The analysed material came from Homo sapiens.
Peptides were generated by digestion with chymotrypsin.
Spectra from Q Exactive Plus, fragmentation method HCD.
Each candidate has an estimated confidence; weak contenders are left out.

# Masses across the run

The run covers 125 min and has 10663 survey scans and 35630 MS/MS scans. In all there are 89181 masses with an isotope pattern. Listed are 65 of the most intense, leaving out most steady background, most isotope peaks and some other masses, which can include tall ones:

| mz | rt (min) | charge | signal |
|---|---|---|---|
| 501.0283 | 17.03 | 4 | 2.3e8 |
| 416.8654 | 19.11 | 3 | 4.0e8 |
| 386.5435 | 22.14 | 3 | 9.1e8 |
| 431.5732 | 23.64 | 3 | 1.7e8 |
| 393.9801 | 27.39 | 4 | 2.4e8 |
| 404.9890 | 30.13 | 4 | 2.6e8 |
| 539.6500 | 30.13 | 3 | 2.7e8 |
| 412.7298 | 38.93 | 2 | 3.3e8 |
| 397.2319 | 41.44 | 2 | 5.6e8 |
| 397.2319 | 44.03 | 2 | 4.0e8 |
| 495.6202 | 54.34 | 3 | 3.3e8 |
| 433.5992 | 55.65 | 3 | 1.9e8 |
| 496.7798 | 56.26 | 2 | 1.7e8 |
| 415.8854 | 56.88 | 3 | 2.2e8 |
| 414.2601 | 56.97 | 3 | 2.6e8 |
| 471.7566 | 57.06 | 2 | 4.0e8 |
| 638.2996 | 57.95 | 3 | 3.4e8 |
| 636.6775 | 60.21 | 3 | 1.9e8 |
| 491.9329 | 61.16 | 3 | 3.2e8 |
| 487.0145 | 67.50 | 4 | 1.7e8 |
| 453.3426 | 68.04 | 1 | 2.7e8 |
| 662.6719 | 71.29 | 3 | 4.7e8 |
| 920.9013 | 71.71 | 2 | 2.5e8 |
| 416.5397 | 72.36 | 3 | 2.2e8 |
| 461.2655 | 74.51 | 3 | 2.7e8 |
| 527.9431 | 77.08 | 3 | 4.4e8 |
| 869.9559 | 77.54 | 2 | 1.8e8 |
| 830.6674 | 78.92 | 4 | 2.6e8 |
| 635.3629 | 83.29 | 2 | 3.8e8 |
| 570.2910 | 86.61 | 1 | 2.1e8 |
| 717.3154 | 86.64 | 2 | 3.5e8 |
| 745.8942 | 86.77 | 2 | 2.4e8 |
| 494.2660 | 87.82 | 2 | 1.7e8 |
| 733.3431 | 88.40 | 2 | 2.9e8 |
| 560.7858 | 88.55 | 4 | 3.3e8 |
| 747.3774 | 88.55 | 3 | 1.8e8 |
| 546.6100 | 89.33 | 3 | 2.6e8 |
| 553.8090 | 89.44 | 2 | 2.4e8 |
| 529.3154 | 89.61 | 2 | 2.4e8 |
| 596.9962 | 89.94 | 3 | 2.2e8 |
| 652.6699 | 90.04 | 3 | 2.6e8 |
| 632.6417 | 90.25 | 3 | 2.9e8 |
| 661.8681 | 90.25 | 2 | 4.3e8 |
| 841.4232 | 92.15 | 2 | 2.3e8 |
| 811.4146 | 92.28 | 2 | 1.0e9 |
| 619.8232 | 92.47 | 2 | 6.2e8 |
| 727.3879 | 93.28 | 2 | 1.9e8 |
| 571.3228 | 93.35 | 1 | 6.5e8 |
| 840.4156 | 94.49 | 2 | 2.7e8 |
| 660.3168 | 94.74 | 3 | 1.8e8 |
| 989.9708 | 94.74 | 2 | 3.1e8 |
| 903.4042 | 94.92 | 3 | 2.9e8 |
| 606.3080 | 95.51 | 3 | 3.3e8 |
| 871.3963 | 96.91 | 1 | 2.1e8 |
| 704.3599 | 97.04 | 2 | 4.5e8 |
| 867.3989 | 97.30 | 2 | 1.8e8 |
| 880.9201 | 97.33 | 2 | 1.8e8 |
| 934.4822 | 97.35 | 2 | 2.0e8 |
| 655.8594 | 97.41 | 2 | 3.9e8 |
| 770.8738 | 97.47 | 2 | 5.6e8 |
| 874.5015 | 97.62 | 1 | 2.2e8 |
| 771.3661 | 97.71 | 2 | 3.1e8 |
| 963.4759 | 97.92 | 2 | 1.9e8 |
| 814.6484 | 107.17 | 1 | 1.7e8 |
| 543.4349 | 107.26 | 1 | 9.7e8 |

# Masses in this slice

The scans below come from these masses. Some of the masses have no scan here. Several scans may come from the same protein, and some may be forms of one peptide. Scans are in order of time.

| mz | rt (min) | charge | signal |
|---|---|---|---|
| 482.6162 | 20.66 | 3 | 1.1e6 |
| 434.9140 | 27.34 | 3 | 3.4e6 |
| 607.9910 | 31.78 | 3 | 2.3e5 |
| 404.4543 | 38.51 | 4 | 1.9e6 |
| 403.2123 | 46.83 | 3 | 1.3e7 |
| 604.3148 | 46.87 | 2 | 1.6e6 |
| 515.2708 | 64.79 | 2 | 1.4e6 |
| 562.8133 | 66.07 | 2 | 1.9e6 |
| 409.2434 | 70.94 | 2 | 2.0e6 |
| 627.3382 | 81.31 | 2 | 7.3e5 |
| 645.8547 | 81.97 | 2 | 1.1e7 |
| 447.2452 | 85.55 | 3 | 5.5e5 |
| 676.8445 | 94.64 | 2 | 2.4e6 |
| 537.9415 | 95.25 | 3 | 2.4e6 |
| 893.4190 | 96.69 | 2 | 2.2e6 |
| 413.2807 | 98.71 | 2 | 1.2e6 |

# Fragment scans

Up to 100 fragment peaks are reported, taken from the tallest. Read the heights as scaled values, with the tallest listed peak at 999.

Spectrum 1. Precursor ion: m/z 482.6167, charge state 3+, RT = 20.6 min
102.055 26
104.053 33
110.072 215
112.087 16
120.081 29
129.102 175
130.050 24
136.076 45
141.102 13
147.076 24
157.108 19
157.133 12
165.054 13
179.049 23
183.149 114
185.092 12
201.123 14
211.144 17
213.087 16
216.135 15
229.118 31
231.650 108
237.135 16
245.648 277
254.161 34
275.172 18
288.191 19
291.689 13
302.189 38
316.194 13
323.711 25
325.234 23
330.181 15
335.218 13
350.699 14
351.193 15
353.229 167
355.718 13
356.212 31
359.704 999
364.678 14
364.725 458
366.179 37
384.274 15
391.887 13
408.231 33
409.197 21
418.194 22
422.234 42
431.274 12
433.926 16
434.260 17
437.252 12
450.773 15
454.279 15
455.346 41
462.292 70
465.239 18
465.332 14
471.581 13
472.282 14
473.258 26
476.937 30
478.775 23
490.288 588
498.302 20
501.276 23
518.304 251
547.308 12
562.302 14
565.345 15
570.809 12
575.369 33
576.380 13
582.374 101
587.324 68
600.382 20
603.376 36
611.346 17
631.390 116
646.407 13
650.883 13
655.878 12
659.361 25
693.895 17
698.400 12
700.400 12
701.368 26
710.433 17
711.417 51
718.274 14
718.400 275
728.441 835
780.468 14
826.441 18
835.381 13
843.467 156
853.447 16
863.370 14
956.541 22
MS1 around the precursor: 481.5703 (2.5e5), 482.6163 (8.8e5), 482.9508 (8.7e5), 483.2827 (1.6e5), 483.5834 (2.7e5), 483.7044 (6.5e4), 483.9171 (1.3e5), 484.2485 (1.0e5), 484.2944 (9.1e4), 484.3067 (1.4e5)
Explained peaks:
b6(2+) 359.704
y6 728.441
b4 490.288
y6(2+) 364.725
b4(2+) 245.648
b6 718.400
y4 518.304
immonium H 110.072
b3 353.229
y7 843.467
y5 631.390
int PI-CO 183.149
int PISRK 582.374
a4 462.292
y6-NH3 711.417
y7(2+) 422.234
b5(2+) 302.189
int HID 366.179
b5 603.376
b2 254.161
b7(2+) 408.231
y6-NH3(2+) 356.212
int ID 229.118
p-NH3(3+) 476.937
b6-NH3 701.368
b4-NH3 473.258
y1 147.076
y1-NH3 130.050
y4-NH3 501.276
y8(2+) 478.775
a3 325.234
y7-NH3 826.441
y2 275.172
y6-H2O 710.433
int PI 211.144
b2-NH3 237.135
immonium R-NH3 112.087
int DP 213.087
int PISR 454.279
b6-NH3(2+) 351.193
int PVHID 562.302
int IS 201.123
b6-H2O(2+) 350.699
b4-H2O 472.282
y6-H2O(2+) 355.718
b3-H2O 335.218
y3 431.274
y9(2+) 547.308
int DP-CO 185.092
First choice: RPVHIDPISRKQ (prob. 0.99)
Protein: RNA-binding protein 12B (RBM12B, Q8IXT5)

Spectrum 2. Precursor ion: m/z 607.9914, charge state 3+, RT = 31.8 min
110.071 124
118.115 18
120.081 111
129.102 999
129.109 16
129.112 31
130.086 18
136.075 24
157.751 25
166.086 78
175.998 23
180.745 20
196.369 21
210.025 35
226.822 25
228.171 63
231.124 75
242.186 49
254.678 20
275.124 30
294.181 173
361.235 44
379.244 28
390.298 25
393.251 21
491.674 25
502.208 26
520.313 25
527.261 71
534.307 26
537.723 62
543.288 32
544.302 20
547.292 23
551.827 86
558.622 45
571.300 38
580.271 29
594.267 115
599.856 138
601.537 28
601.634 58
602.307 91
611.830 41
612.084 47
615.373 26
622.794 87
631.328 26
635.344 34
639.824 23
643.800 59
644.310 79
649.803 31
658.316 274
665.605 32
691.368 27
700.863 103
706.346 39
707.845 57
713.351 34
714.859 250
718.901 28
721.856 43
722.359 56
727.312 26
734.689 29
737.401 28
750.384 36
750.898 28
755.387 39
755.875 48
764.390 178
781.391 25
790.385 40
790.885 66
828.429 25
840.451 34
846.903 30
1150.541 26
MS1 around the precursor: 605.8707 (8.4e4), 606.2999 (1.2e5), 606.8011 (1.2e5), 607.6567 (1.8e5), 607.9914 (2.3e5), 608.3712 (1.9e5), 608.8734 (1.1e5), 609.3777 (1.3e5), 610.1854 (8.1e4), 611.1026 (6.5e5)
Explained peaks:
b12(2+) 658.316
b13(2+) 714.859
b14(2+) 764.390
y2 294.181
immonium H 110.071
immonium F 120.081
b11(2+) 622.794
y1 166.086
y14(3+) 527.261
y14(2+)+i 790.885
y13(2+)+i 722.359
b2 242.186
b14-NH3(2+) 755.875
b3-H2O 361.235
y13(2+) 721.856
y14(2+) 790.385
b14-H2O(2+) 755.387
b13-NH3(2+) 706.346
y13-NH3(2+) 713.351
immonium R 129.112
b12-NH3(2+) 649.803
b3 379.244
b5 631.328
b15(2+) 828.429
y14-H2O(2+) 781.391
y3 393.251
First choice: LKHHDGRNNGDAIVKF isolated at M+1 (prob. 0.99)
Protein: RNA-binding protein 12B (RBM12B, Q8IXT5)

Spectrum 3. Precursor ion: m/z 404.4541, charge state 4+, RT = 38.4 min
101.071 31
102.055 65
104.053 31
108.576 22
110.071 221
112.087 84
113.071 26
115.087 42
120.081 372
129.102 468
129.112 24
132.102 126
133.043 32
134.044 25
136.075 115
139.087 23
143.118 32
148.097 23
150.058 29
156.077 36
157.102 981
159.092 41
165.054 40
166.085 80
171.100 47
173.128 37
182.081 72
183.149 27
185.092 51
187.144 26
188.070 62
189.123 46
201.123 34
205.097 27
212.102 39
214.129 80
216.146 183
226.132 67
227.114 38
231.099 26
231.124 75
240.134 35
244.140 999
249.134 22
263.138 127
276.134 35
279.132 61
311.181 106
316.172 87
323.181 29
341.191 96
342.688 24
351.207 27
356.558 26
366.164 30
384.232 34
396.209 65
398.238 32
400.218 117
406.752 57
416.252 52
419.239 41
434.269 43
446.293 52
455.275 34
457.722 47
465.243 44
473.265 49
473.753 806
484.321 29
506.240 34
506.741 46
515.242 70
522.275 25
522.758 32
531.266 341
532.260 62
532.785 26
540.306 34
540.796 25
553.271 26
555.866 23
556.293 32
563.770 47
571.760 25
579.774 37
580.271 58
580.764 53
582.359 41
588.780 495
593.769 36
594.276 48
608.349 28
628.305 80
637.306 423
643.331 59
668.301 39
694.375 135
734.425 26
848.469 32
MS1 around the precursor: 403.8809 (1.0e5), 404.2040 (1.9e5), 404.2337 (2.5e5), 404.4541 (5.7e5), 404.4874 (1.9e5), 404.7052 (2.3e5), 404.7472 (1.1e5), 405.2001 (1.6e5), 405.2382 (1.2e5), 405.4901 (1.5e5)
Explained peaks:
b2 244.140
y7(2+) 473.753
y9(2+) 588.780
y10(2+) 637.306
immonium F 120.081
y8(2+) 531.266
immonium H 110.071
a2 216.146
y2 263.138
y6(2+) 400.218
b3 341.191
y7(3+) 316.172
immonium R-NH3 112.087
y1 166.085
y10-H2O(2+) 628.305
b2-H2O 226.132
y5 643.331
y9-NH3(2+) 580.271
int SP 185.092
b3(2+) 171.100
y7-NH3(2+) 465.243
y3 419.239
b6 668.301
b2-NH3 227.114
y9-H2O(2+) 579.774
y4 556.293
y8-NH3(2+) 522.758
b3-H2O 323.181
b5 553.271
a1 129.112
First choice: RSPPDDFRSHRPF isolated at M+1 (prob. 0.99)
Protein: RNA-binding protein 12B (RBM12B, Q8IXT5)

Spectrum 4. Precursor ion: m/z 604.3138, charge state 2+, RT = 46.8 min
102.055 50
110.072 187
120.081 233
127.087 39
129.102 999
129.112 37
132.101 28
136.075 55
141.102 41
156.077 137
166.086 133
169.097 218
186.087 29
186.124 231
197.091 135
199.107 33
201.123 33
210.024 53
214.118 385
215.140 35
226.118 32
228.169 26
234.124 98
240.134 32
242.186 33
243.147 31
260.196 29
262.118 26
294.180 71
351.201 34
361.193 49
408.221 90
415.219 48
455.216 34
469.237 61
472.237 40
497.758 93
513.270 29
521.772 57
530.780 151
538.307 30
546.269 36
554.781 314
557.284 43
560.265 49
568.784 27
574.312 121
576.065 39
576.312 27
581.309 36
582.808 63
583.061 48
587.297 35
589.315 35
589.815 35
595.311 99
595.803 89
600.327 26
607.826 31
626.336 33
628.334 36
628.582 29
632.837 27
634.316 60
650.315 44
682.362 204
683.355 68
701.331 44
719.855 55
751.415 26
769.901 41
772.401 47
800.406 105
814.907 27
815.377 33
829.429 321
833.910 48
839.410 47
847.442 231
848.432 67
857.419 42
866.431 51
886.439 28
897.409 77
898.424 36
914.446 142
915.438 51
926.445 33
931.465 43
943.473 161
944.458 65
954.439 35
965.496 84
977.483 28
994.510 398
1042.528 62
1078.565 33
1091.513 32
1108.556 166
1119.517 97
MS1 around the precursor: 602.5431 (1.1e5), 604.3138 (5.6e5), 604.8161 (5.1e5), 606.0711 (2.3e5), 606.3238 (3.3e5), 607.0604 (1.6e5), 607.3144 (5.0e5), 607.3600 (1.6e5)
Explained peaks:
y9 994.510
b2 214.118
y8-H2O 829.429
y10(2+) 554.781
immonium F 120.081
a2 186.124
y8 847.442
y10 1108.556
b9 914.446
b2-NH3 197.091
y1 166.086
b5 574.312
b7 800.406
p-H2O(2+) 595.311
int NF-CO 234.124
y9(2+) 497.758
y4 408.221
p-NH3(2+) 595.803
b9-NH3 897.409
y2 294.180
b10 1042.528
int PEGGK 469.237
y6 634.316
b10(2+) 521.772
immonium E 102.055
b3 361.193
y8-H2O(2+) 415.219
b8-H2O 839.410
y7-H2O 772.401
b5-NH3 557.284
b8 857.419
immonium R 129.112
y10-NH3(2+) 546.269
y3 351.201
y10-NH3 1091.513
int GGK 243.147
b10-NH3(2+) 513.270
y9-NH3 977.483
int NF 262.118
First choice: VNFGRPEGGKF (prob. 0.99)
Protein: RNA-binding protein 12B (RBM12B, Q8IXT5)

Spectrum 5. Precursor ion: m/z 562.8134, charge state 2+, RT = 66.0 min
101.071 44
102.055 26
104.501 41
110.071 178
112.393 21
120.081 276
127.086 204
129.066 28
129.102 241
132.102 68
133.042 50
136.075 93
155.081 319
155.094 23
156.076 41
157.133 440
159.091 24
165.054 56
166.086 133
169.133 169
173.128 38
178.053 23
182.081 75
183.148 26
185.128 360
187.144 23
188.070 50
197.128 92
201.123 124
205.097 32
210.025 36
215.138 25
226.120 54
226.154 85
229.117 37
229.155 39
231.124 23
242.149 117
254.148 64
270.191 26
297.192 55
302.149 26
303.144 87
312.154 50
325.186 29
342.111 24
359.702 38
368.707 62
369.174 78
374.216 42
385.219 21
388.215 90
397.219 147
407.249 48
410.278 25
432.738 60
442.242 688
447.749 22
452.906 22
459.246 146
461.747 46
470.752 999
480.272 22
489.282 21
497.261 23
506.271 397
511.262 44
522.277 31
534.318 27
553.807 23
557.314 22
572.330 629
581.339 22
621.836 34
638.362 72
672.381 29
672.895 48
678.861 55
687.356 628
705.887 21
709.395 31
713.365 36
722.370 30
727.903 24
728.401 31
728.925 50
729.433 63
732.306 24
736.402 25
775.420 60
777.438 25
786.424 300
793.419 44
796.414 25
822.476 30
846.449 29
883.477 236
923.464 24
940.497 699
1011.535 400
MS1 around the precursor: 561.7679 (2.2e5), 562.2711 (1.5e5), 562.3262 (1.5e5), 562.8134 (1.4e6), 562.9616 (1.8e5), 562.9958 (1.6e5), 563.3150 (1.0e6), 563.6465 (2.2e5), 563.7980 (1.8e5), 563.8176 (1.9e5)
Explained peaks:
y8(2+) 470.752
y8 940.497
y7(2+) 442.242
y4 572.330
y5 687.356
a2 157.133
y9 1011.535
y9(2+) 506.271
b2 185.128
int GP 155.081
y6 786.424
immonium F 120.081
y7 883.477
int GP-CO 127.086
immonium H 110.071
int PV-CO 169.133
y3 459.246
y1 166.086
int DI-CO 201.123
b3 242.149
int PV 197.128
y2 303.144
int GPVD 369.174
int GPV 254.148
int AGP 226.120
int PVD 312.154
int IRH 407.249
y8-H2O(2+) 461.747
int AG-CO 101.071
int DI 229.117
int DIRH 522.277
b8 822.476
int AGPV 325.186
int AG 129.066
int IR 270.191
y8-NH3 923.464
y9-H2O(2+) 497.261
p-H2O(2+) 553.807
int PVDIR 581.339
b9(2+) 480.272
int DIR 385.219
First choice: IAGPVDIRHF (prob. 0.99)
Protein: RNA-binding protein 12B (RBM12B, Q8IXT5)

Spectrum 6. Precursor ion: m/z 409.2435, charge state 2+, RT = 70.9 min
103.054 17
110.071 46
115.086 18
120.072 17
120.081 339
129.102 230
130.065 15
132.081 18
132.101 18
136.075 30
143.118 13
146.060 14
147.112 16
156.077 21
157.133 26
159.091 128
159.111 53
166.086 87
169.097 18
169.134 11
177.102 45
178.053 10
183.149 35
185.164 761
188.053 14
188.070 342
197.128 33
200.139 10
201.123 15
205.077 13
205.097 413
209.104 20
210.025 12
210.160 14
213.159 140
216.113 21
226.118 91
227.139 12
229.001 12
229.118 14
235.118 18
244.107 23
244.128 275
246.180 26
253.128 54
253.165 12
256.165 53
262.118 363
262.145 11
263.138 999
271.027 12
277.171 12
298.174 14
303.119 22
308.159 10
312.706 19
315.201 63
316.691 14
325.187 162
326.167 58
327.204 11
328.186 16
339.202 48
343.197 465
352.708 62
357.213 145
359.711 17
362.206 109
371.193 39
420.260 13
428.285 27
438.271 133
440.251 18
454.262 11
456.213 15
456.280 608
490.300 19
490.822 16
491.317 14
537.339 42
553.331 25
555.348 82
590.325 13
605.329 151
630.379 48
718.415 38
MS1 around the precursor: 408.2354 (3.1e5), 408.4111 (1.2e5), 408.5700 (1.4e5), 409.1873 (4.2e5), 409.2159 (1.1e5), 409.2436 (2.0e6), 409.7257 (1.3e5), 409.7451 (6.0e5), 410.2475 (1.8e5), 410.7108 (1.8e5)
Explained peaks:
y2 263.138
a2 185.164
b4 456.280
int DKV 343.197
immonium F 120.081
int DK 244.128
y5 605.329
int LDK 357.213
b2 213.159
b4-H2O 438.271
y3 362.206
y1 166.086
b5 555.348
b5-H2O 537.339
y6 718.415
int VP 197.128
a4 428.285
y4 490.300
int DKVP 440.251
y6(2+) 359.711
b3 328.186
int LD-CO 201.123
int LD 229.118
int VP-CO 169.134
First choice: VLDKVPF (prob. 0.98)
Protein: Anillin (ANLN, Q9NQW6)

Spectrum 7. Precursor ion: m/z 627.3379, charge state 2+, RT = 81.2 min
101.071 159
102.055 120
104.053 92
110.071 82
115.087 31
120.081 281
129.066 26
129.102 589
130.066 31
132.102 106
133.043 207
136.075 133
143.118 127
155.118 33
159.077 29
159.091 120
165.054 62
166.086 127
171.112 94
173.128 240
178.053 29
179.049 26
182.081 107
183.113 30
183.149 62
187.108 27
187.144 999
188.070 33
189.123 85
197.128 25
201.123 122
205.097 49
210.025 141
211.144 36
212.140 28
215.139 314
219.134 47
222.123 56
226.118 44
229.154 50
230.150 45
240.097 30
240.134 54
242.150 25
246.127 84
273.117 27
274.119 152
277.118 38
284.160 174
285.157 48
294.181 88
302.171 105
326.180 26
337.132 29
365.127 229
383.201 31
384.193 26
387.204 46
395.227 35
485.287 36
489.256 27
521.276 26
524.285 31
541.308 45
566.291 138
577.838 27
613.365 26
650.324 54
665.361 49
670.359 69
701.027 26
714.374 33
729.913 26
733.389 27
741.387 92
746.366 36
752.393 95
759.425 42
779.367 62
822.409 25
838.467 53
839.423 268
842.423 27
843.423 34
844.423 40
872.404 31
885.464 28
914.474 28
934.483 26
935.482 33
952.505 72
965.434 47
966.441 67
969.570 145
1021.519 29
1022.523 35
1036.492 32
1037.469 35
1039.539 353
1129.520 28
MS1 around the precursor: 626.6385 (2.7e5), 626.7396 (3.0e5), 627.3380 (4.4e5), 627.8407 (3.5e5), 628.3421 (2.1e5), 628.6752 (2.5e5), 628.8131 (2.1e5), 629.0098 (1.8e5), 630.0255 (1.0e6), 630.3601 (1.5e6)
Explained peaks:
a2 187.144
y10 1039.539
b2 215.139
immonium F 120.081
y8 839.423
b3-H2O 284.160
y5 566.291
y1 166.086
b3 302.171
y7 752.393
y2 294.181
y9 952.505
y6 665.361
y3 395.227
y9-NH3 935.482
b9-NH3 842.423
int GNT 273.117
b2-H2O 197.128
First choice: TLSLSSVGNTKF (prob. 0.99)
Protein: Anillin (ANLN, Q9NQW6)

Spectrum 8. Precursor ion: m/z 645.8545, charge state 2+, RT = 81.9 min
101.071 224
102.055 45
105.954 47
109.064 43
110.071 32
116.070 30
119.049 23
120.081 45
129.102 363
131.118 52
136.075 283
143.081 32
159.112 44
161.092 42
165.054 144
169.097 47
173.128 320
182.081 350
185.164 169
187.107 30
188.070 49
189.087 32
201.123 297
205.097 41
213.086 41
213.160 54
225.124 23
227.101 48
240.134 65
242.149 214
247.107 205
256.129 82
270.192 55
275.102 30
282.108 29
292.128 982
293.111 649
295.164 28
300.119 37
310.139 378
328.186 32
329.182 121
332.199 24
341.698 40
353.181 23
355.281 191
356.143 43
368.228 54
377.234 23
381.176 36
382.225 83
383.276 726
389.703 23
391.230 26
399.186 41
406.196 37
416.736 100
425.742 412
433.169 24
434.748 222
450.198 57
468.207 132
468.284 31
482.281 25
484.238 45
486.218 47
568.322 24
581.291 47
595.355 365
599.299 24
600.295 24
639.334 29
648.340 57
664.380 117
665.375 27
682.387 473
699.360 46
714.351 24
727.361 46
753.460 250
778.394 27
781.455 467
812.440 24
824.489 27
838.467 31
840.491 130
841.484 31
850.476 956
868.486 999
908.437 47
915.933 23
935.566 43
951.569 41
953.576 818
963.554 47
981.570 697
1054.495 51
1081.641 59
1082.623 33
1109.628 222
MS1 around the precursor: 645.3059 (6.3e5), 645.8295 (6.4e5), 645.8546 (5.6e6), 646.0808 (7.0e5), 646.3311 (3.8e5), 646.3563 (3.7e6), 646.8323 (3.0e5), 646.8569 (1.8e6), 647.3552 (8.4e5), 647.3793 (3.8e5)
Explained peaks:
b8 868.486
y2-H2O 292.128
b8-H2O 850.476
a9 953.576
b3 383.276
b9 981.570
y2-NH3 293.111
b6 682.387
b7 781.455
b8-H2O(2+) 425.742
y2 310.139
b5 595.355
y1 182.081
int SI-CO 173.128
int SI 201.123
immonium Y 136.075
a7 753.460
immonium Q 101.071
b10 1109.628
b8(2+) 434.748
int IQ 242.149
a3 355.281
a8 840.491
int SIQ 329.182
b6-H2O 664.380
b7-H2O(2+) 382.225
a10 1081.641
b2 270.192
int SV-H2O 169.097
b9-H2O 963.554
int PDSVS 486.218
y8 908.437
int SV-CO 159.112
int PDSV 399.186
int PD 213.086
b6(2+) 341.698
y3-NH3 406.196
int PDS 300.119
int SV 187.107
int PDS-H2O 282.108
b7(2+) 391.230
b9-H2O(2+) 482.281
int PDSVSI 599.299
First choice: RIIPDSVSIQY (prob. 0.99)
Protein: RNA-binding protein 12B (RBM12B, Q8IXT5)

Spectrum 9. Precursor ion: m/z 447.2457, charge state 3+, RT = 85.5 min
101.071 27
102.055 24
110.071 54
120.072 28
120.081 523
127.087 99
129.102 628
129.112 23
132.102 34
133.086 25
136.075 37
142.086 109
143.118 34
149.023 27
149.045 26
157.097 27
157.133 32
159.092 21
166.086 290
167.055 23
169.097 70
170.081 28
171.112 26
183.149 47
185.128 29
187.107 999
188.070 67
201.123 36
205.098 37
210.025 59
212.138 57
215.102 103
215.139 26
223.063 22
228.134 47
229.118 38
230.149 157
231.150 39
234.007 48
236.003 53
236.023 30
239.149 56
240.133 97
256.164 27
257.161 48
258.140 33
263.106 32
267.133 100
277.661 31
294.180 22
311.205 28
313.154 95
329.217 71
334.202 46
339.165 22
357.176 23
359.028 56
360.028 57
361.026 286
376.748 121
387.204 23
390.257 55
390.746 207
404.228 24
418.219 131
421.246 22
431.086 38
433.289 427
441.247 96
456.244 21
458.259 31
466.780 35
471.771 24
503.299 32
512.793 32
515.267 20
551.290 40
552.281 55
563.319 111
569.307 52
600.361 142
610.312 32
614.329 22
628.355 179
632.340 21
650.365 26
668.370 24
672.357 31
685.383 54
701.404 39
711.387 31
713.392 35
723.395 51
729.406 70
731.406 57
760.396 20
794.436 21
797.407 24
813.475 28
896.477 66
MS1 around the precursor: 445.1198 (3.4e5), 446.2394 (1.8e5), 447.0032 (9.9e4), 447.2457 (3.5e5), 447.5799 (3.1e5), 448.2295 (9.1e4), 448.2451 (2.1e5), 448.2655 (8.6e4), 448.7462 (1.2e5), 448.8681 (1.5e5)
Explained peaks:
a2 187.107
immonium F 120.081
y1 166.086
y9(2+) 563.319
b2 215.102
y3 441.247
y2 313.154
int VTK 329.217
y7 896.477
y4-NH3 552.281
y4 569.307
y8(2+) 512.793
int VQKF 503.299
int TKVE 458.259
b6 672.357
int VTK-H2O 311.205
immonium Q 101.071
y6 797.407
int QKF 404.228
immonium E 102.055
y5 668.370
int EVQ 357.176
int EVQ-H2O 339.165
int VEVQ 456.244
First choice: DVTKVEVQKFF (prob. 0.99)
Protein: RNA-binding protein 12B (RBM12B, Q8IXT5)

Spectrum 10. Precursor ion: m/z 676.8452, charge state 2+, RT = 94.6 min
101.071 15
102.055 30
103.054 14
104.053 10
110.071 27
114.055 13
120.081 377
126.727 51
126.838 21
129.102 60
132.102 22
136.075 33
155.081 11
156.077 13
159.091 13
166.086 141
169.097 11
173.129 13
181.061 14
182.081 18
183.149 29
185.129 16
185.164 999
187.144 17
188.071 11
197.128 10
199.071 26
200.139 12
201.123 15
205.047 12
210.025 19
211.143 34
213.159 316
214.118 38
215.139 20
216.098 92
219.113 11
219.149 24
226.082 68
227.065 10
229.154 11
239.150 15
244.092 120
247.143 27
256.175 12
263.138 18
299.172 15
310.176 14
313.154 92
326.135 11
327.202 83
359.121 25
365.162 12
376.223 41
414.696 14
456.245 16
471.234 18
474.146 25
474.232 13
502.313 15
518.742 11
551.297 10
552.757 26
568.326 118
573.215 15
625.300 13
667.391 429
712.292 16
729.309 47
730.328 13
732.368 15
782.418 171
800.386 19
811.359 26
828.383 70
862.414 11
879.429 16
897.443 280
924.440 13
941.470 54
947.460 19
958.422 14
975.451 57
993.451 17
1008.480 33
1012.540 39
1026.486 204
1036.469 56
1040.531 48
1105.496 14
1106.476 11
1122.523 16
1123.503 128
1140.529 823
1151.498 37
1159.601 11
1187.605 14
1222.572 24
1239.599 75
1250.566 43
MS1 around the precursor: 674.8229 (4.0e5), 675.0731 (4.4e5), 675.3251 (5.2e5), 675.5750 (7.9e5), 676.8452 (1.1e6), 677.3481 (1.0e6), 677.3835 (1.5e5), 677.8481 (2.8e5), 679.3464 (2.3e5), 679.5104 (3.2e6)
Explained peaks:
a2 185.164
y9 1140.529
y5 667.391
immonium F 120.081
b2 213.159
y7 897.443
y8 1026.486
y6 782.418
y1 166.086
y9-NH3 1123.503
int NE 244.092
y4 568.326
int NE-CO 216.098
y2 313.154
b3 327.202
y10 1239.599
int NE-H2O 226.082
b8 941.470
b9 1040.531
a9 1012.540
int VN 214.118
y8-H2O 1008.480
immonium E 102.055
int VF 247.143
int NEDD 474.146
int NED 359.121
y10-NH3 1222.572
int VF-CO 219.149
b8(2+) 471.234
y7-H2O 879.429
b4 456.245
y9-H2O 1122.523
int VRVF 502.313
b10 1187.605
b3-NH3 310.176
b8-NH3 924.440
int VR 256.175
a10 1159.601
y4-NH3 551.297
First choice: LVNEDDVRVFF (prob. 0.99)
Protein: RNA-binding protein 12B (RBM12B, Q8IXT5)

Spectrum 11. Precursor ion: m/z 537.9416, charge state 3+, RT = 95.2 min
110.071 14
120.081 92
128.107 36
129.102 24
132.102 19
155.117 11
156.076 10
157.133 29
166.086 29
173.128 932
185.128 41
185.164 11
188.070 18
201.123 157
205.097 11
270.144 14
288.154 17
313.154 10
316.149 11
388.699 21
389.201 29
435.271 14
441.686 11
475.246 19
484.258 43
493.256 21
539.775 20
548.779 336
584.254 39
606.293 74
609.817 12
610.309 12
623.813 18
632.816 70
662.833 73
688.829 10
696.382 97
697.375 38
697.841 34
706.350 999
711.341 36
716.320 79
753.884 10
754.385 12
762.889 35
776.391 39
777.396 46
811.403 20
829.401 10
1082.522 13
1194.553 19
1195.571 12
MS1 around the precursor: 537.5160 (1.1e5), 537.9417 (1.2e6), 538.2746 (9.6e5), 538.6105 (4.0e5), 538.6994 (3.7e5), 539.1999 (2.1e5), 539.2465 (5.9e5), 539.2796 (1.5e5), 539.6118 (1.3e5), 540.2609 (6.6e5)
Explained peaks:
y11(2+) 706.350
a2 173.128
y8(2+) 548.779
b2 201.123
y5 696.382
immonium F 120.081
y9(2+) 606.293
y10(2+) 662.833
y7(2+) 484.258
y12(2+) 762.889
y11-NH3(2+) 697.841
y1 166.086
y8-H2O(2+) 539.775
y6 811.403
y9-NH3 1194.553
b3 288.154
b3-H2O 270.144
y12-NH3(2+) 754.385
int SID 316.149
y12-H2O(2+) 753.884
y2 313.154
First choice: SLSIDERDLRNFF (prob. 0.99)
Protein: RNA-binding protein 12B (RBM12B, Q8IXT5)

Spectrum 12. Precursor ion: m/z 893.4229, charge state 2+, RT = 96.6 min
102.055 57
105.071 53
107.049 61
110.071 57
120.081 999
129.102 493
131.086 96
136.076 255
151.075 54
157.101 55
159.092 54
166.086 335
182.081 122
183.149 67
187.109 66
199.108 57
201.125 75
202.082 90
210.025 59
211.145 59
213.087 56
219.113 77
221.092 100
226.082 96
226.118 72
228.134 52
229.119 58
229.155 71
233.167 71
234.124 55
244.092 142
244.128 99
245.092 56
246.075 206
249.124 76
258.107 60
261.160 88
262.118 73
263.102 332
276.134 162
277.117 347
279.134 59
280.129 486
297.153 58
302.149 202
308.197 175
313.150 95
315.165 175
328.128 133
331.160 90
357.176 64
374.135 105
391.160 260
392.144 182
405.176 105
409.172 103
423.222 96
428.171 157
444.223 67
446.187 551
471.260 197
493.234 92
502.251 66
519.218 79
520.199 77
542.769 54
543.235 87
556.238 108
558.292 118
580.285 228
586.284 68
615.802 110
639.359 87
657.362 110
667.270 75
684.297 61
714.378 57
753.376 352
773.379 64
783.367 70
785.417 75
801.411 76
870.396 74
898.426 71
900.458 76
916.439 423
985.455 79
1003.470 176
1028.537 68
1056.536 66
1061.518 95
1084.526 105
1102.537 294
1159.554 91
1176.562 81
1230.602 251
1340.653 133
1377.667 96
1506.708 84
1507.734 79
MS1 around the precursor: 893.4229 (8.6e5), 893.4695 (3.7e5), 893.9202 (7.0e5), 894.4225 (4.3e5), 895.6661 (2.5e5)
Explained peaks:
immonium F 120.081
b4 446.187
y2 280.129
b8 916.439
b7 753.376
int FE 277.117
y1 166.086
y2-NH3 263.102
b10 1102.537
y3-H2O 391.160
immonium Y 136.076
b12 1230.602
b11(2+) 580.285
int PPIY 471.260
y3-NH3 392.144
b9 1003.470
int PPI 308.197
int SVGA 315.165
int GAF 276.134
int EN 244.092
y12 1340.653
int PPIYS 558.292
int PPIYSV 657.362
b12(2+) 615.802
y4 556.238
int GAFE 405.176
b10-H2O 1084.526
y3 409.172
int KD 244.128
int DPPI 423.222
int EN-H2O 226.082
b13 1377.667
b3-H2O 313.150
b9-H2O(2+) 493.234
b11 1159.554
b3 331.160
b5 543.235
b14 1506.708
b9-H2O 985.455
int AF 219.113
int FE-CO 249.124
y6-NH3 667.270
y8 870.396
y2-H2O 262.118
b8-H2O 898.426
y7 783.367
int PI-CO 183.149
int SV 187.109
y6 684.297
int PI 211.145
immonium E 102.055
int DP 213.087
b10-H2O(2+) 542.769
int VGA 228.134
First choice: DSKDPPIYSVGAFENF (prob. 0.99)
Protein: RNA-binding protein 12B (RBM12B, Q8IXT5)

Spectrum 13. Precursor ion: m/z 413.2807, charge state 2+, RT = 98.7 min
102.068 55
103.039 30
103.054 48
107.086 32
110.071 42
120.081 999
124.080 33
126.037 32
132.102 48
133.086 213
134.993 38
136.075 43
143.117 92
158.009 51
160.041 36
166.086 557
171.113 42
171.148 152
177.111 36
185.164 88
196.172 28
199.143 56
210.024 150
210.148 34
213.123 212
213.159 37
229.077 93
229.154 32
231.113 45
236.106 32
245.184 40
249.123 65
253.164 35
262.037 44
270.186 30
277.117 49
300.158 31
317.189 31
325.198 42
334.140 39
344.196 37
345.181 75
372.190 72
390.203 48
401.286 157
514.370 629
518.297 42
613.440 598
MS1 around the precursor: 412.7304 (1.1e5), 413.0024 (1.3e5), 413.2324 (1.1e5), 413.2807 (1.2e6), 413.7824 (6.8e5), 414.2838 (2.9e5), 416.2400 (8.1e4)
Explained peaks:
y4 514.370
y5 613.440
b2 213.123
y3 401.286
y1 132.102
y2 245.184
First choice: [+42.0106]-AVVIRLL (prob. 0.99)
Protein: RNA-binding protein 12B (RBM12B, Q8IXT5)

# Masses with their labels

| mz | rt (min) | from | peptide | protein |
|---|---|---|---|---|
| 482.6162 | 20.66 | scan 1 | RPVHIDPISRKQ | RBM12B |
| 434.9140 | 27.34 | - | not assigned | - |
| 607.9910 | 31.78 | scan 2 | LKHHDGRNNGDAIVKF isolated at M+1 | RBM12B |
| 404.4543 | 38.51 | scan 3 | RSPPDDFRSHRPF isolated at M+1 | RBM12B |
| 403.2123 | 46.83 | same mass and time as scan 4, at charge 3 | VNFGRPEGGKF | RBM12B |
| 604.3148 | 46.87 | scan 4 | VNFGRPEGGKF | RBM12B |
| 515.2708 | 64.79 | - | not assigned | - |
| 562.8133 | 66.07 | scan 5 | IAGPVDIRHF | RBM12B |
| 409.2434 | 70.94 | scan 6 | VLDKVPF | ANLN |
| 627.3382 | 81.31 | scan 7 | TLSLSSVGNTKF | ANLN |
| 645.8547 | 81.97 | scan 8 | RIIPDSVSIQY | RBM12B |
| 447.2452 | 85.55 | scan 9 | DVTKVEVQKFF | RBM12B |
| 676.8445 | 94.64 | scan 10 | LVNEDDVRVFF | RBM12B |
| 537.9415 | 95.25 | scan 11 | SLSIDERDLRNFF | RBM12B |
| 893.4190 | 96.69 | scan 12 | DSKDPPIYSVGAFENF | RBM12B |
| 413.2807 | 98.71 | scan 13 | [+42.0106]-AVVIRLL | RBM12B |

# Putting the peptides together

- Scans 1, 2, 3, 4, 5, 8, 9, 10, 11, 12 and 13: 11 peptides of RNA-binding protein 12B (RBM12B, Q8IXT5). These scans cover residues 2-8, 13-22, 165-175, 186-201, 292-304, 351-362, 410-420, 512-527, 873-896 and 949-959 of its 1001 residues.
- Scans 6 and 7: 2 peptides of Anillin (ANLN, Q9NQW6). These scans cover residues 946-964 of its 1124 residues.